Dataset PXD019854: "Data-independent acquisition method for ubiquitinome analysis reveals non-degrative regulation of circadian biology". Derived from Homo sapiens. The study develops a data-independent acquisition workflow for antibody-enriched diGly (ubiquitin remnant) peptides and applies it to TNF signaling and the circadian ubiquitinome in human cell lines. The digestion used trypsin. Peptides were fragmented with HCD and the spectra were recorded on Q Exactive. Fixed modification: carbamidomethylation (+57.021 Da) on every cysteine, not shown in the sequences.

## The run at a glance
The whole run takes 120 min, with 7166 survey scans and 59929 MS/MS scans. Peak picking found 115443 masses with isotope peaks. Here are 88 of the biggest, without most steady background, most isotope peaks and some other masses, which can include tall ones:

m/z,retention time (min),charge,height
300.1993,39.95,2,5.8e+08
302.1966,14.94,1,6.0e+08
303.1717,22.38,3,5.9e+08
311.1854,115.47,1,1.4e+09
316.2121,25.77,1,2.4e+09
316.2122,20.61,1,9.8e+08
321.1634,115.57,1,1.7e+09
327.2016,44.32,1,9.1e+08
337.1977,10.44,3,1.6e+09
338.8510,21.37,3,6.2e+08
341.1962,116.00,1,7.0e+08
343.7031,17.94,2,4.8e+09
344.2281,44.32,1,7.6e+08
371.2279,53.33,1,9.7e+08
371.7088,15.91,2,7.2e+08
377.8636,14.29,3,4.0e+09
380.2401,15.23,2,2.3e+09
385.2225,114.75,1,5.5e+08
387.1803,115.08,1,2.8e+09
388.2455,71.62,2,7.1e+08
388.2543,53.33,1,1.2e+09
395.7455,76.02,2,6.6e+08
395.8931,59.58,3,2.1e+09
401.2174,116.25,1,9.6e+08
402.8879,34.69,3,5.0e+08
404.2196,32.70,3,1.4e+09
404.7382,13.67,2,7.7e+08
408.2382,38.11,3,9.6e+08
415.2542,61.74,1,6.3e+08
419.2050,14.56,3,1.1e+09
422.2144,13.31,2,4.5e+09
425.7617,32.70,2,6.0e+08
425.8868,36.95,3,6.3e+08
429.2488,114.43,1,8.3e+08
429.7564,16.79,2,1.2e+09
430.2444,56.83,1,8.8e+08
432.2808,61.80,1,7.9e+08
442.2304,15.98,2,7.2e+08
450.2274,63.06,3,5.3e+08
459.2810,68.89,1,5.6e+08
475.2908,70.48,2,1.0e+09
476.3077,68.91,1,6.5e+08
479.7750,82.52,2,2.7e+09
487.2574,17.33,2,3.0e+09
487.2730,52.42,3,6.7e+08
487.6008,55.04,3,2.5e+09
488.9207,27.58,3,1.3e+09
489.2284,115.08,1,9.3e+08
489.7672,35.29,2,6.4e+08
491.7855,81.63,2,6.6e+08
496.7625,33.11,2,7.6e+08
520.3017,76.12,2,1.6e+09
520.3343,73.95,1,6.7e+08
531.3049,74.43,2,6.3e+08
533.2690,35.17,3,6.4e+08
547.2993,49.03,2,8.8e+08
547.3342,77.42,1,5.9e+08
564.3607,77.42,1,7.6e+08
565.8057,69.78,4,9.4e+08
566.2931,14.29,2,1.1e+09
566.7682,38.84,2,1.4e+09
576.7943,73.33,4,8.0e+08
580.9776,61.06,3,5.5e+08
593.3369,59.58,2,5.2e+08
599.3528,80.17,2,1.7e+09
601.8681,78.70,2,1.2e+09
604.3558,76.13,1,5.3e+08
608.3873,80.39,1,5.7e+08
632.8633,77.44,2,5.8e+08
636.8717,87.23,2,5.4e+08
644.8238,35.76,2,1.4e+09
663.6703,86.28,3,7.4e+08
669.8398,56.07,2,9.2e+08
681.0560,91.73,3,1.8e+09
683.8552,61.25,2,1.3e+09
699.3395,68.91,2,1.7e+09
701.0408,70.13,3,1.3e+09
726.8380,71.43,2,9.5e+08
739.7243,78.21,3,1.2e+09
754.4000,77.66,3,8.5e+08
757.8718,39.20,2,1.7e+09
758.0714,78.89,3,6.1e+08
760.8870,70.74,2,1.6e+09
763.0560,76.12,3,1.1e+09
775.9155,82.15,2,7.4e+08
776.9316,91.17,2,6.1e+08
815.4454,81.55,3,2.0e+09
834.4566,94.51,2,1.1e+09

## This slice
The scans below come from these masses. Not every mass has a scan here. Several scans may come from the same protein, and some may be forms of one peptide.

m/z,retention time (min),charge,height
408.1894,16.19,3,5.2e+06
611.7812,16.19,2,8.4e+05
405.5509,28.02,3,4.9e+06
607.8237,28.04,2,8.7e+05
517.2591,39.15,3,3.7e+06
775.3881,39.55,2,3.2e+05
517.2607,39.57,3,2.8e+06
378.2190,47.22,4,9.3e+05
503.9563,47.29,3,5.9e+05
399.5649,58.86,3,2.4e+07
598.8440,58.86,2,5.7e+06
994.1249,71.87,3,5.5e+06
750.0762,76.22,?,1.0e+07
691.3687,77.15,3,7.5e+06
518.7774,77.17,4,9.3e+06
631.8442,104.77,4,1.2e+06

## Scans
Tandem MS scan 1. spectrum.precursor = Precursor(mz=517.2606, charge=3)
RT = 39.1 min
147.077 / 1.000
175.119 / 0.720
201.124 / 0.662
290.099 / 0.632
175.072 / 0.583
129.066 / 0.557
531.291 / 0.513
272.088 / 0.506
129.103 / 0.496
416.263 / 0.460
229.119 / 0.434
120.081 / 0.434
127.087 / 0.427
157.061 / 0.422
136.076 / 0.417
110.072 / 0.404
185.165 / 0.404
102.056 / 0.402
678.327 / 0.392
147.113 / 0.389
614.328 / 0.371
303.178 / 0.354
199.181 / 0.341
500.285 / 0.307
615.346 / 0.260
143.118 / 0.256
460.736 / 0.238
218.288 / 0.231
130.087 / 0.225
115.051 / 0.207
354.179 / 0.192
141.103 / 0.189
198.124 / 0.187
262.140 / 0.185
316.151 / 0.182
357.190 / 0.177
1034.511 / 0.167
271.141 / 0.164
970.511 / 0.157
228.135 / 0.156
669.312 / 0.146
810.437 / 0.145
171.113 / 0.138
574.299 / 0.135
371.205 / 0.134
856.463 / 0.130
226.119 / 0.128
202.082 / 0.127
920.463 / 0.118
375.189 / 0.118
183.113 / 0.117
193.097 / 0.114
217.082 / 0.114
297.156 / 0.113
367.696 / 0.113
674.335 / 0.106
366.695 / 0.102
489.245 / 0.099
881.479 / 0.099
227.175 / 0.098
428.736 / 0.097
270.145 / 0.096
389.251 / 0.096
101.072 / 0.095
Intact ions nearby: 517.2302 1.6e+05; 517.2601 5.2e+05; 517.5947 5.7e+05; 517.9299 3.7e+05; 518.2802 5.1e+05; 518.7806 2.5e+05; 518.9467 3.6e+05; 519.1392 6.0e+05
Ranked matches:
* SSDLINK[+114.0429]M[+15.9949]DLQR 0.99
From: UPF0606 protein KIAA1549 (KIAA1549, Q9HCM3)
Peaks accounted for: 147.077 (a2); 175.119 (y1); 290.099 (b3); 175.072 (b2); 531.291 (y4); 272.088 (b3-H2O); 416.263 (y3); 157.061 (b2-H2O); 678.327 (y5); 614.328 (y5-CH4SO); 303.178 (y2); 460.736 (y6²⁺); 316.151 (internal SDL); 1034.511 (y7); 970.511 (y7-CH4SO); 574.299 (y8²⁺); 856.463 (y6-CH4SO); 920.463 (y6); 428.736 (y6-CH4SO²⁺); 101.072 (immonium Q)

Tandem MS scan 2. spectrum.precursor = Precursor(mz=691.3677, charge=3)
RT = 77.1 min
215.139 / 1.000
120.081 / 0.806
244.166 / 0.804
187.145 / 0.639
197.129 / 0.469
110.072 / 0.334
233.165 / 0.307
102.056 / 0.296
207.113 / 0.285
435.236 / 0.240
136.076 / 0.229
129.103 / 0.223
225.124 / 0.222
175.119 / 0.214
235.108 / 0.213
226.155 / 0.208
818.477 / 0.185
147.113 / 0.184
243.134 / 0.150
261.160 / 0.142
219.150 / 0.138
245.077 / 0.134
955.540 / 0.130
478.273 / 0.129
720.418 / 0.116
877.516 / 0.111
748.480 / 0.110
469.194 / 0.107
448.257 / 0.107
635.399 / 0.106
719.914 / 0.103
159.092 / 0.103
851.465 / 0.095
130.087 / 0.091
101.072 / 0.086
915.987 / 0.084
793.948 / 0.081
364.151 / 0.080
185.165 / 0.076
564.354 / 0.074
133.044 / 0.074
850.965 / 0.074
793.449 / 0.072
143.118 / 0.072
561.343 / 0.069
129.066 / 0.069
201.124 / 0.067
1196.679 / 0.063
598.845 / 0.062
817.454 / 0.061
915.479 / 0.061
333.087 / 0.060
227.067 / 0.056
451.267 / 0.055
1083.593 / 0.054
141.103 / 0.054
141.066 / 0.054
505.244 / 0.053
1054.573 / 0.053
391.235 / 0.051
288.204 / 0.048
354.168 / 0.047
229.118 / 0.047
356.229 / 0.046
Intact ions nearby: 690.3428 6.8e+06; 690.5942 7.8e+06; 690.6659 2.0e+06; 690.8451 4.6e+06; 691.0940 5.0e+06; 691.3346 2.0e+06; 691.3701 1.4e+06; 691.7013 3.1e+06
Ranked matches:
* ELEDFK[+114.0429]LQHGSILGFPK 0.99
From: Glutamate dehydrogenase 1, mitochondrial (GLUD1, P00367) (or a close relative)
Peaks accounted for: 215.139 (a2); 120.081 (immonium F); 244.166 (y2); 110.072 (immonium H); 102.056 (a1); 129.103 (y1-H2O); 225.124 (b2-H2O); 226.155 (y2-H2O); 818.477 (y8); 147.113 (y1); 243.134 (b2); 245.077 (internal ED); 955.540 (y9); 478.273 (y9²⁺); 720.418 (y12²⁺ 13C); 469.194 (b4-H2O); 448.257 (y4); 719.914 (y12²⁺); 851.465 (y14²⁺ 13C); 130.087 (y1-NH3); 101.072 (immonium Q); 915.987 (y15²⁺ 13C); 793.948 (y13²⁺ 13C); 850.965 (y14²⁺); 793.449 (y13²⁺); 561.343 (y5); 201.124 (internal SI); 1196.679 (y11); 598.845 (y11²⁺); 915.479 (y15²⁺); 227.067 (internal ED-H2O); 1083.593 (y10); 505.244 (internal DFK[+114.0429]); 391.235 (y3); 354.168 (b3-H2O); 356.229 (internal K[+114.0429]L)

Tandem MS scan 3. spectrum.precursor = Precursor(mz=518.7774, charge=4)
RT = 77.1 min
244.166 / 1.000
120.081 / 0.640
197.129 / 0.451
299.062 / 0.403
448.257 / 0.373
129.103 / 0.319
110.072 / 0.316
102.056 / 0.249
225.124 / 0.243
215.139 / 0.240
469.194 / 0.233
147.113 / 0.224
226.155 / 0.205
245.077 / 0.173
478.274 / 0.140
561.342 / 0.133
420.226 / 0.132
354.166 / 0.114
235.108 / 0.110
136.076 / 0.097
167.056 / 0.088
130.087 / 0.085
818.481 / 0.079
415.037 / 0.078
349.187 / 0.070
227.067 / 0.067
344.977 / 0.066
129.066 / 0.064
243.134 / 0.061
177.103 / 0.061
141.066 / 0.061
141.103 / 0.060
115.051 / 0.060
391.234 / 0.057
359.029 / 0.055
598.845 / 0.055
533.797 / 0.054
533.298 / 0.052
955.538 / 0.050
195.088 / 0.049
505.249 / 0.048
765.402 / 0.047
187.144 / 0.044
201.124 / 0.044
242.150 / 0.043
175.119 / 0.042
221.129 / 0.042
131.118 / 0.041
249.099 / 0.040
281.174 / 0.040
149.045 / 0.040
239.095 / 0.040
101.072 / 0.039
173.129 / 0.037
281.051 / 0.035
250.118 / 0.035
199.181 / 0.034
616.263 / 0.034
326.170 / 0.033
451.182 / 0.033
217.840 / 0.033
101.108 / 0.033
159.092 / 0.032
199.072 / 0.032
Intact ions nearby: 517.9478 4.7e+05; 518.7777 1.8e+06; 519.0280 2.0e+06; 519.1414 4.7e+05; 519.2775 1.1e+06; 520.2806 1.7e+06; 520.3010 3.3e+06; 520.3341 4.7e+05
Same neutral mass as scan 2, in a different charge state and at about the same time. Recurring here: scan 2's y2, y3, y4, y5, y8, y9, y9²⁺ and y11²⁺.
Ranked matches:
* ELEDFK[+114.0429]LQHGSILGFPK 0.99
From: Glutamate dehydrogenase 1, mitochondrial (GLUD1, P00367) (or a close relative)
Peaks accounted for: 244.166 (y2); 120.081 (immonium F); 448.257 (y4); 129.103 (y1-H2O); 110.072 (immonium H); 102.056 (a1); 225.124 (b2-H2O); 215.139 (a2); 469.194 (b4-H2O); 147.113 (y1); 226.155 (y2-H2O); 245.077 (internal ED); 478.274 (y9²⁺); 561.342 (y5); 354.166 (b3-H2O); 130.087 (y1-NH3); 818.481 (y8); 227.067 (internal ED-H2O); 243.134 (b2); 391.234 (y3); 598.845 (y11²⁺); 533.797 (y10-H2O²⁺ 13C); 533.298 (y10-H2O²⁺); 955.538 (y9); 195.088 (internal HG); 201.124 (internal SI); 242.150 (internal LQ); 281.174 (y5²⁺); 101.072 (immonium Q); 173.129 (internal SI-CO); 616.263 (b5-H2O); 101.108 (immonium K)

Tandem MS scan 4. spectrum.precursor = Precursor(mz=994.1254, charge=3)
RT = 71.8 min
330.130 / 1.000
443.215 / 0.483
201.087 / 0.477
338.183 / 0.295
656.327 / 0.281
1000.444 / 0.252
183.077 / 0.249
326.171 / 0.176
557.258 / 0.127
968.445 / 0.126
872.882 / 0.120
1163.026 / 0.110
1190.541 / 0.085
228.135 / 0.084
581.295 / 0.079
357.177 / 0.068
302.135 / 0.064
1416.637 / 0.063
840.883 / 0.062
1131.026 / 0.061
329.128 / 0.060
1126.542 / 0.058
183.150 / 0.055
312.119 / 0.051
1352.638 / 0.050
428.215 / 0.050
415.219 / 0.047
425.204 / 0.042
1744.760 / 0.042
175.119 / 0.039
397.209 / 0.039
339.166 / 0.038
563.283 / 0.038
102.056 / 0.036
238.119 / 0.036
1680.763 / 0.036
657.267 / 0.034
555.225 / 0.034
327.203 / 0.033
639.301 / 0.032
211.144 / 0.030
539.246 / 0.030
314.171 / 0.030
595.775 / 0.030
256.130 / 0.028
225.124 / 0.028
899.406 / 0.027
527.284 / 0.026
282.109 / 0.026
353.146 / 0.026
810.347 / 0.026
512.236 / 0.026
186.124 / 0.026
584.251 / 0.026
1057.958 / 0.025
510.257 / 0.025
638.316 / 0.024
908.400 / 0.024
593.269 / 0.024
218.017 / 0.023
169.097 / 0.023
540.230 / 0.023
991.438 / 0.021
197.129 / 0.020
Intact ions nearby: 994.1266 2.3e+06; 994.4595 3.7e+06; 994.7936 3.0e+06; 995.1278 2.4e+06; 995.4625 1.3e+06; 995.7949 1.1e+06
Ranked matches:
* [+42.0106]-SAELNVPIDPSAPACPEPGHK[+114.0429]GM[+15.9949]DYR 0.99
From: Protein orai-2 (ORAI2, Q96SN7)
Peaks accounted for: 330.130 (b3); 443.215 (b4); 201.087 (b2); 338.183 (y2); 656.327 (b6); 1000.444 (y17²⁺); 183.077 (b2-H2O); 326.171 (internal PID); 557.258 (b5); 968.445 (y17-CH4SO²⁺); 872.882 (y14²⁺); 1163.026 (y20²⁺); 1190.541 (y9); 228.135 (internal LN); 581.295 (internal PIDPSA); 357.177 (internal ELN); 302.135 (a3); 1416.637 (y11); 840.883 (y14-CH4SO²⁺); 1131.026 (y20-CH4SO²⁺); 329.128 (internal PAC); 1126.542 (y9-CH4SO); 183.150 (internal PI-CO); 312.119 (b3-H2O); 1352.638 (y11-CH4SO); 428.215 (internal AELN); 415.219 (a4); 425.204 (b4-H2O); 1744.760 (y14); 175.119 (y1); 339.166 (internal ELN-H2O); 102.056 (a1); 238.119 (internal PSA-H2O); 1680.763 (y14-CH4SO); 657.267 (y5); 555.225 (internal PACPE); 327.203 (internal LNV); 639.301 (b6-NH3); 211.144 (internal PI); 539.246 (b5-H2O); 314.171 (internal AEL); 595.775 (y9²⁺); 256.130 (internal PSA); 899.406 (y6); 584.251 (internal PSAPAC); 1057.958 (y18²⁺); 510.257 (internal PIDPS); 638.316 (b6-H2O); 908.400 (y15²⁺); 593.269 (y5-CH4SO); 169.097 (internal AP); 540.230 (b5-NH3); 991.438 (y17-H2O²⁺); 197.129 (internal VP)

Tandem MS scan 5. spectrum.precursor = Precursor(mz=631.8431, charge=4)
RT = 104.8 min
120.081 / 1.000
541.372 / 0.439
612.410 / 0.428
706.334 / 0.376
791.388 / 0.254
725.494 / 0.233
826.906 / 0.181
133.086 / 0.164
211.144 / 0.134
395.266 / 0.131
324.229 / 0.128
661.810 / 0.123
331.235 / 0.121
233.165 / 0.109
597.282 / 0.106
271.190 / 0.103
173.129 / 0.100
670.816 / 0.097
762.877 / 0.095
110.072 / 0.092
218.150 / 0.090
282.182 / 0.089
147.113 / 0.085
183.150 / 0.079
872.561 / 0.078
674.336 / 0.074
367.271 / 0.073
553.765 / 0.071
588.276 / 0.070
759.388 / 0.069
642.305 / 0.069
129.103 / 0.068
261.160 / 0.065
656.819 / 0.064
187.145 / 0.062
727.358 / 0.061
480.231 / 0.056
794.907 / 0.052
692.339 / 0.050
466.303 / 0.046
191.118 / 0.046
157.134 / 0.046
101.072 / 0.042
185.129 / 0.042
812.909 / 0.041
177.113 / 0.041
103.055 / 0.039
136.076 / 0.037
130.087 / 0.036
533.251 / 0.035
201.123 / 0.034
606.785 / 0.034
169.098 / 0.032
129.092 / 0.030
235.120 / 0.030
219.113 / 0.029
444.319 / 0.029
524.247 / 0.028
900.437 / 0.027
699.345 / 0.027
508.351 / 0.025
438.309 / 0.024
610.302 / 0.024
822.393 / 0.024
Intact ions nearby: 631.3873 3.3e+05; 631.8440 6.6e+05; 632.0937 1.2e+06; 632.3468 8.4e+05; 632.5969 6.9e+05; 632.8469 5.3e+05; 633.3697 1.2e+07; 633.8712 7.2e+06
Ranked matches:
* GAPHM[+15.9949]QALHFSFALGAFLAPLLAK 0.99
From: Sodium-dependent glucose transporter 1 (MFSD4B, Q5TF39)
Peaks accounted for: 120.081 (immonium F); 541.372 (y5); 612.410 (y6); 706.334 (b13²⁺); 791.388 (b15²⁺); 725.494 (y7); 826.906 (b16²⁺); 211.144 (internal PL); 395.266 (internal LAPL); 324.229 (internal PLL); 661.810 (b12-H2O²⁺); 331.235 (y3); 233.165 (internal FL-CO); 597.282 (b11²⁺); 271.190 (y5²⁺); 670.816 (b12²⁺); 762.877 (b14²⁺); 110.072 (immonium H); 218.150 (y2); 282.182 (internal LAP); 147.113 (y1); 183.150 (internal PL-CO); 872.561 (y8); 553.765 (b10²⁺); 588.276 (b11-H2O²⁺); 129.103 (y1-H2O); 261.160 (internal FL); 480.231 (b9²⁺); 191.118 (internal FA-CO); 157.134 (internal AL-CO); 101.072 (a2); 185.129 (internal AL); 130.087 (y1-NH3); 201.123 (y2-NH3); 169.098 (internal AP); 235.120 (internal PH); 219.113 (internal FA); 444.319 (y4); 900.437 (b17²⁺); 822.393 (b8)

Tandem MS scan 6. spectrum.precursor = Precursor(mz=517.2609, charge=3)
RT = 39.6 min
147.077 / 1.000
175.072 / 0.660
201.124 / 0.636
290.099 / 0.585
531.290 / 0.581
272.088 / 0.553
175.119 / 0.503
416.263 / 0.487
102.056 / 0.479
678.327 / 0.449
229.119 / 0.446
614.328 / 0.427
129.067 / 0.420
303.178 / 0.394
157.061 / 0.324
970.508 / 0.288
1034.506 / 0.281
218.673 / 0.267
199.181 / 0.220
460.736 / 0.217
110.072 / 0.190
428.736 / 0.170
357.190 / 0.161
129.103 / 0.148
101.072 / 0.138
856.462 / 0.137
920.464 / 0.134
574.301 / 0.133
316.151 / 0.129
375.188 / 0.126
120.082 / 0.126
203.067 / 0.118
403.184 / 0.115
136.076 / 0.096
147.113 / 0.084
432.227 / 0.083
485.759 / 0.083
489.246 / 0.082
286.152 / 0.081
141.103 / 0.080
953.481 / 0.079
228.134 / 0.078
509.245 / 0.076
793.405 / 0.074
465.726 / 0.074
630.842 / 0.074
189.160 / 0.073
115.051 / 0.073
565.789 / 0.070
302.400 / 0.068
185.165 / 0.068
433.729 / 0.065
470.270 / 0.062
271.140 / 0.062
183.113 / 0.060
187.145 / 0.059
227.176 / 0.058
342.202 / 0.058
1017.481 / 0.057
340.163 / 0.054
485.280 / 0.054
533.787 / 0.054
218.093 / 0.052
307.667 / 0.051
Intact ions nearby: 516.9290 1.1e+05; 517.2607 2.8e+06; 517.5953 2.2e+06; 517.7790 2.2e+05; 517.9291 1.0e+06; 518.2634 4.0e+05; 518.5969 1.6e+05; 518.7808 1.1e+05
The same precursor as scan 1. Recurring here: that scan's y2, y3, y4, y5, y6, y6²⁺, y7 and y8²⁺.
Ranked matches:
* SSDLINK[+114.0429]M[+15.9949]DLQR 0.99
From: UPF0606 protein KIAA1549 (KIAA1549, Q9HCM3)
Peaks accounted for: 147.077 (a2); 175.072 (b2); 201.124 (internal DL-CO); 290.099 (b3); 531.290 (y4); 272.088 (b3-H2O); 175.119 (y1); 416.263 (y3); 678.327 (y5); 229.119 (internal DL); 614.328 (y5-CH4SO); 303.178 (y2); 157.061 (b2-H2O); 970.508 (y7-CH4SO); 1034.506 (y7); 199.181 (internal LI-CO); 460.736 (y6²⁺); 428.736 (y6-CH4SO²⁺); 357.190 (internal NK[+114.0429]); 101.072 (immonium Q); 856.462 (y6-CH4SO); 920.464 (y6); 574.301 (y8²⁺); 316.151 (internal SDL); 375.188 (a4); 203.067 (internal SD); 403.184 (b4); 286.152 (y2-NH3); 228.134 (internal IN); 509.245 (y7-NH3²⁺); 630.842 (y9²⁺); 565.789 (y8-NH3²⁺); 470.270 (internal INK[+114.0429]); 227.176 (internal LI); 342.202 (internal DLI); 1017.481 (y7-NH3)

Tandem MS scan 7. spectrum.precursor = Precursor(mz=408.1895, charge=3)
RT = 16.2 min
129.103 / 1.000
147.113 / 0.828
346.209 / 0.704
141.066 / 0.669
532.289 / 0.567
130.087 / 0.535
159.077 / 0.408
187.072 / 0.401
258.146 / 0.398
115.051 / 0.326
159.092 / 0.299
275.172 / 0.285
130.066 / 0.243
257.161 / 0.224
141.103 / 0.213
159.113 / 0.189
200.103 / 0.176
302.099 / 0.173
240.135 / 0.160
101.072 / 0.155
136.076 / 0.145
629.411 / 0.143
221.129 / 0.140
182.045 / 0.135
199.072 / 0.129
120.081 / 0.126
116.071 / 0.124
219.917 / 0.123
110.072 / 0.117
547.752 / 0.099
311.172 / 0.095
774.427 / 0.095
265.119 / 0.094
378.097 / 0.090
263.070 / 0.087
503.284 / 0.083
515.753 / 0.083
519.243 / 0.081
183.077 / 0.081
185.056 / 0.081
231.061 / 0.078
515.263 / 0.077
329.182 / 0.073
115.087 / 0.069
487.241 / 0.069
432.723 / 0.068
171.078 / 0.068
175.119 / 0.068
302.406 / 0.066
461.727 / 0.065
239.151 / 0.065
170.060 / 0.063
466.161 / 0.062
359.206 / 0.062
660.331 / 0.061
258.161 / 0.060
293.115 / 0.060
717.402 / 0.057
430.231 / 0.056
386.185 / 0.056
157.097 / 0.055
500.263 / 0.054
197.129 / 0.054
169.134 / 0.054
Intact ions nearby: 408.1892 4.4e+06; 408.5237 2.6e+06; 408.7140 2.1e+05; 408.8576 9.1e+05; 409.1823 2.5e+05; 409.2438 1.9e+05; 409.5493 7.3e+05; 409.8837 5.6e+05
Ranked matches:
* ADDM[+15.9949]K[+114.0429]WAQK 0.99
From: Plasmanylethanolamine desaturase 1 (PEDS1, A5PLL7)
Peaks accounted for: 129.103 (y1-H2O); 147.113 (y1); 346.209 (y3); 532.289 (y4); 130.087 (y1-NH3); 159.077 (a2); 187.072 (b2); 258.146 (y2-NH3); 159.092 (immonium W); 275.172 (y2); 257.161 (y2-H2O); 200.103 (internal AQ); 302.099 (b3); 101.072 (immonium Q); 774.427 (y5); 378.097 (internal DDM[+15.9949]); 263.070 (internal DM[+15.9949]); 231.061 (internal DD); 515.263 (y4-NH3); 329.182 (y3-NH3); 386.185 (internal WAQ); 500.263 (internal K[+114.0429]WA)

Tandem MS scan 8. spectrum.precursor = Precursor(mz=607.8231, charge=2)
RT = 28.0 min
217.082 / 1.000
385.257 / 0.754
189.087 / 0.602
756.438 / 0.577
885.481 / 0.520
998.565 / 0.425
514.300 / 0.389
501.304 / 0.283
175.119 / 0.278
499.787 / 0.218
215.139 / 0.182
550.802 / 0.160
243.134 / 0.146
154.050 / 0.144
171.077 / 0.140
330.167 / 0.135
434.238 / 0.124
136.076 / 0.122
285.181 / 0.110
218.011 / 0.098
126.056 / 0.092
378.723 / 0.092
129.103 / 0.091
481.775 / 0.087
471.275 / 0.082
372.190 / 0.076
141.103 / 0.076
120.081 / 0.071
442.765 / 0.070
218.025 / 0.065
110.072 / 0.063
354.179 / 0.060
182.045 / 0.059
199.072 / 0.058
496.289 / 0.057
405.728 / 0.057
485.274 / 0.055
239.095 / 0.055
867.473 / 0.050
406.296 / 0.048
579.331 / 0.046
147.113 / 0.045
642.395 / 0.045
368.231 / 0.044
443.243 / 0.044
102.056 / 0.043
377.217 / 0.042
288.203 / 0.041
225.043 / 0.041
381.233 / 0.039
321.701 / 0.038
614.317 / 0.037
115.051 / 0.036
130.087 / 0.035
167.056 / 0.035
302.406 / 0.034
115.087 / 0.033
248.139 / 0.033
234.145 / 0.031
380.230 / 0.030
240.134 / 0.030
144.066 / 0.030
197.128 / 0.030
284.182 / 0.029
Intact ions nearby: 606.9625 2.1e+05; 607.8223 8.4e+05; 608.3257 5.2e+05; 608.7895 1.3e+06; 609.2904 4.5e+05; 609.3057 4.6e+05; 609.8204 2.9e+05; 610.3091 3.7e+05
Ranked matches:
* SELEK[+114.0429]EPLR 0.99
From: Pleckstrin homology domain-containing family A member 1 (PLEKHA1, Q9HB21)
Peaks accounted for: 217.082 (b2); 385.257 (y3); 189.087 (a2); 756.438 (y5); 885.481 (y6); 998.565 (y7); 514.300 (y4); 175.119 (y1); 499.787 (y7²⁺); 215.139 (internal EL-CO); 243.134 (internal EL); 330.167 (b3); 434.238 (y6-H2O²⁺); 378.723 (y5²⁺); 372.190 (internal EK[+114.0429]); 354.179 (internal EK[+114.0429]-H2O); 199.072 (b2-H2O); 496.289 (y4-H2O); 485.274 (internal LEK[+114.0429]); 867.473 (y6-H2O); 368.231 (y3-NH3); 443.243 (y6²⁺); 102.056 (immonium E); 288.203 (y2); 614.317 (internal ELEK[+114.0429])

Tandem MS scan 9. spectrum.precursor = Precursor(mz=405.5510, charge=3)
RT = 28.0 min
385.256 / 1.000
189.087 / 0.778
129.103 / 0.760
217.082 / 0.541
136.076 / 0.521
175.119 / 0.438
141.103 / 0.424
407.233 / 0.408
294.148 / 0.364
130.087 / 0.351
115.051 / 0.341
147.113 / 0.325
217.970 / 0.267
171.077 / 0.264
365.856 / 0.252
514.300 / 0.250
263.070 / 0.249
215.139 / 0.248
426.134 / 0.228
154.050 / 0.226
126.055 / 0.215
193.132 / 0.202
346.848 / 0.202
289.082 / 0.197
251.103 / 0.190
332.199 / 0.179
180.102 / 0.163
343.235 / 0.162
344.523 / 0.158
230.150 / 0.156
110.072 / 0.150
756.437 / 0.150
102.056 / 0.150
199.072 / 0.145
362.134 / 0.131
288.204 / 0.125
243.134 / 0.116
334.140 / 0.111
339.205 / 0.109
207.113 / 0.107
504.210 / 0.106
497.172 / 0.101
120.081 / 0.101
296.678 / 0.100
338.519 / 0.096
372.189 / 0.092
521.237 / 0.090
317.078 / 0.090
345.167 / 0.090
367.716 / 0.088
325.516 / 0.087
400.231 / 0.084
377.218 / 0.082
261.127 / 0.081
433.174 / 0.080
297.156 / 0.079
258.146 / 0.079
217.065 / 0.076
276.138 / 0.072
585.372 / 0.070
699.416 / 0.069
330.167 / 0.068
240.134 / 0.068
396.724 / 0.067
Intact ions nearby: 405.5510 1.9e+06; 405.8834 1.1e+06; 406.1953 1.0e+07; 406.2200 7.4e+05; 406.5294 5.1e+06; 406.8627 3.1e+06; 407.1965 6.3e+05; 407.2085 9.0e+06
The same neutral mass as scan 8, at another charge and at about the same time. Recurring here: that scan's b2, b3, y1, y2, y3, y4 and y5.
Ranked matches:
* SELEK[+114.0429]EPLR 0.99
From: Pleckstrin homology domain-containing family A member 1 (PLEKHA1, Q9HB21)
Peaks accounted for: 385.256 (y3); 189.087 (a2); 217.082 (b2); 175.119 (y1); 514.300 (y4); 193.132 (y3²⁺); 756.437 (y5); 102.056 (immonium E); 199.072 (b2-H2O); 288.204 (y2); 330.167 (b3)

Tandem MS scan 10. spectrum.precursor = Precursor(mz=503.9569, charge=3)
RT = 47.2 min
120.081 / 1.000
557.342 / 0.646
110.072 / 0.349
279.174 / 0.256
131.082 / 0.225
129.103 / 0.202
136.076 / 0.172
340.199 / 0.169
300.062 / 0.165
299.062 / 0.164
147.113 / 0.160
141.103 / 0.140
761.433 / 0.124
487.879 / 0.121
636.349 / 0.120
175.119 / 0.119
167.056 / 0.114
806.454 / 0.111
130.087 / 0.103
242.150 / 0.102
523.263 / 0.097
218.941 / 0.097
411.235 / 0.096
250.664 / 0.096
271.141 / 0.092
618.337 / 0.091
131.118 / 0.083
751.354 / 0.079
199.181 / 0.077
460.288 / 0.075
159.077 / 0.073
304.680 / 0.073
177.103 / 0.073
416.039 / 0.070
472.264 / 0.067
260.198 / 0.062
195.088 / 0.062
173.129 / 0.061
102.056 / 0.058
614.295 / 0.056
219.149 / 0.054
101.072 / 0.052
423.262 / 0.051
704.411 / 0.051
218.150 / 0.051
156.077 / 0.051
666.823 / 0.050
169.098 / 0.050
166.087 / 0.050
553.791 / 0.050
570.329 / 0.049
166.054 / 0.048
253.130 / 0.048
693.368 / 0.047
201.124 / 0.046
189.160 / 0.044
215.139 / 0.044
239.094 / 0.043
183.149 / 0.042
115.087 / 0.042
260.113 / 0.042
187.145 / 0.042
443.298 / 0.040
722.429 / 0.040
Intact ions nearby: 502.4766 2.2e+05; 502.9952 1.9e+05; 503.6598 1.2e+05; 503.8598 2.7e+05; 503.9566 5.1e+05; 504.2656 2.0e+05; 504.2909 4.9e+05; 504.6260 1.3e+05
Ranked matches:
* LQHGSILGFPK[+114.0429]AK 0.99
From: Glutamate dehydrogenase 1, mitochondrial (GLUD1, P00367) (or a close relative)
Peaks accounted for: 120.081 (immonium F); 557.342 (y4); 110.072 (immonium H); 279.174 (y4²⁺); 129.103 (y1-H2O); 340.199 (internal PK[+114.0429]); 147.113 (y1); 761.433 (y6); 636.349 (b6); 806.454 (b8); 130.087 (y1-NH3); 242.150 (b2); 523.263 (b5); 411.235 (internal PK[+114.0429]A); 618.337 (b6-H2O); 460.288 (y3); 195.088 (internal HG); 101.072 (immonium Q); 704.411 (y5); 218.150 (y2); 253.130 (b5-H2O²⁺); 201.124 (y2-NH3)

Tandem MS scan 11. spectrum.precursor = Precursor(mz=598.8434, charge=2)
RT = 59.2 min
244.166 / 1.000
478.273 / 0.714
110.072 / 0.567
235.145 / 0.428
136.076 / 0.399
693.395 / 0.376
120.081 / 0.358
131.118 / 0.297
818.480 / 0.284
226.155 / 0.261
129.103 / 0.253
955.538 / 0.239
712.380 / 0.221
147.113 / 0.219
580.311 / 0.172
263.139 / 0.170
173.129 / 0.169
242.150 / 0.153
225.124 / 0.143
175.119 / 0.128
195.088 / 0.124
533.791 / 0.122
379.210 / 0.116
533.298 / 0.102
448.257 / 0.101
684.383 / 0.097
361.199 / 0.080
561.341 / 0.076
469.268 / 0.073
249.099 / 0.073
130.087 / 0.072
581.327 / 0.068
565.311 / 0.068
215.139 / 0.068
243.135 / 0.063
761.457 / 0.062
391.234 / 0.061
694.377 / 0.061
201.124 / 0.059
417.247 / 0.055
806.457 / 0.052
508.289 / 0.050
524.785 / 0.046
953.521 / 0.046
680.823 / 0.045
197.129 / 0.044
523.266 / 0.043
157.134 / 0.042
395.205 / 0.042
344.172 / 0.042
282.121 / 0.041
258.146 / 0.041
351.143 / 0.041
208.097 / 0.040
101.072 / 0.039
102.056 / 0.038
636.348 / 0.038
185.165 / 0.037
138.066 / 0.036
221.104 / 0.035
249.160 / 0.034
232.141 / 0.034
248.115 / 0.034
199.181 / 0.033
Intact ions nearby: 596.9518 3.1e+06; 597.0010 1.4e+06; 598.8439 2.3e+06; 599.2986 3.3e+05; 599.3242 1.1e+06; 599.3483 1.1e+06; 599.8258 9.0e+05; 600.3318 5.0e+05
Relative to scan 10, this peptide measures about 313.18 Da lighter. The peaks in common include scan 10's b2, b5, b6, b8 and y1. Shifted by that mass: scan 10's y4 to 244.166 (y2 here), y5 to 391.234 (y3 here), y6 to 448.257 (y4 here).
Ranked matches:
* LQHGSILGFPK 0.99
From: Glutamate dehydrogenase 1, mitochondrial (GLUD1, P00367) (or a close relative)
Peaks accounted for: 244.166 (y2); 478.273 (y9²⁺); 110.072 (immonium H); 120.081 (immonium F); 818.480 (y8); 226.155 (y2-H2O); 129.103 (y1-H2O); 955.538 (y9); 147.113 (y1); 173.129 (internal SI-CO); 242.150 (b2); 225.124 (b2-NH3); 195.088 (internal HG); 533.791 (y10-NH3²⁺); 379.210 (b3); 533.298 (y10-H2O²⁺); 448.257 (y4); 361.199 (b3-H2O); 561.341 (y5); 469.268 (y9-H2O²⁺); 130.087 (y1-NH3); 761.457 (y7); 391.234 (y3); 201.124 (internal SI); 806.457 (b8); 953.521 (b9); 523.266 (b5); 395.205 (internal HGSI); 282.121 (internal HGS); 258.146 (internal GSI); 101.072 (immonium Q); 636.348 (b6)

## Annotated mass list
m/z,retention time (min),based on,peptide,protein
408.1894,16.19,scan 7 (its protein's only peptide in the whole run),ADDM[+15.9949]K[+114.0429]WAQK,PEDS1 (rests on one peptide)
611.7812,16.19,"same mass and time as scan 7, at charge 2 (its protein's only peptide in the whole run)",ADDM[+15.9949]K[+114.0429]WAQK,PEDS1 (rests on one peptide)
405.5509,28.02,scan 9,SELEK[+114.0429]EPLR,PLEKHA1
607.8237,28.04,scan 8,SELEK[+114.0429]EPLR,PLEKHA1
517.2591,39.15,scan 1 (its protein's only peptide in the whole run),SSDLINK[+114.0429]M[+15.9949]DLQR,KIAA1549 (rests on one peptide)
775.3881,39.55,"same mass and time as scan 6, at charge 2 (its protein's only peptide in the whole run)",SSDLINK[+114.0429]M[+15.9949]DLQR,KIAA1549 (rests on one peptide)
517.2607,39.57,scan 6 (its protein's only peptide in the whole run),SSDLINK[+114.0429]M[+15.9949]DLQR,KIAA1549 (rests on one peptide)
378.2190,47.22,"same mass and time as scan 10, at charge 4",LQHGSILGFPK[+114.0429]AK,GLUD1 (or a close relative)
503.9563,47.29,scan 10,LQHGSILGFPK[+114.0429]AK,GLUD1 (or a close relative)
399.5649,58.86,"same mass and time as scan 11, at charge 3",LQHGSILGFPK,GLUD1 (or a close relative)
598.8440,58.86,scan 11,LQHGSILGFPK,GLUD1 (or a close relative)
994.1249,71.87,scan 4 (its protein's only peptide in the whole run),[+42.0106]-SAELNVPIDPSAPACPEPGHK[+114.0429]GM[+15.9949]DYR,ORAI2 (rests on one peptide)
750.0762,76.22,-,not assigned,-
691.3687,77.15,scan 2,ELEDFK[+114.0429]LQHGSILGFPK,GLUD1 (or a close relative)
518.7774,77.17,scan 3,ELEDFK[+114.0429]LQHGSILGFPK,GLUD1 (or a close relative)
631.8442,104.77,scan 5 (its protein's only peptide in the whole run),GAPHM[+15.9949]QALHFSFALGAFLAPLLAK,MFSD4B (rests on one peptide)

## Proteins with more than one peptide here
- Scans 2, 3, 10 and 11: 3 peptides of Glutamate dehydrogenase 1, mitochondrial (GLUD1, P00367). These scans cover residues 347-365 of its 558 residues. Each could also come from a close relative.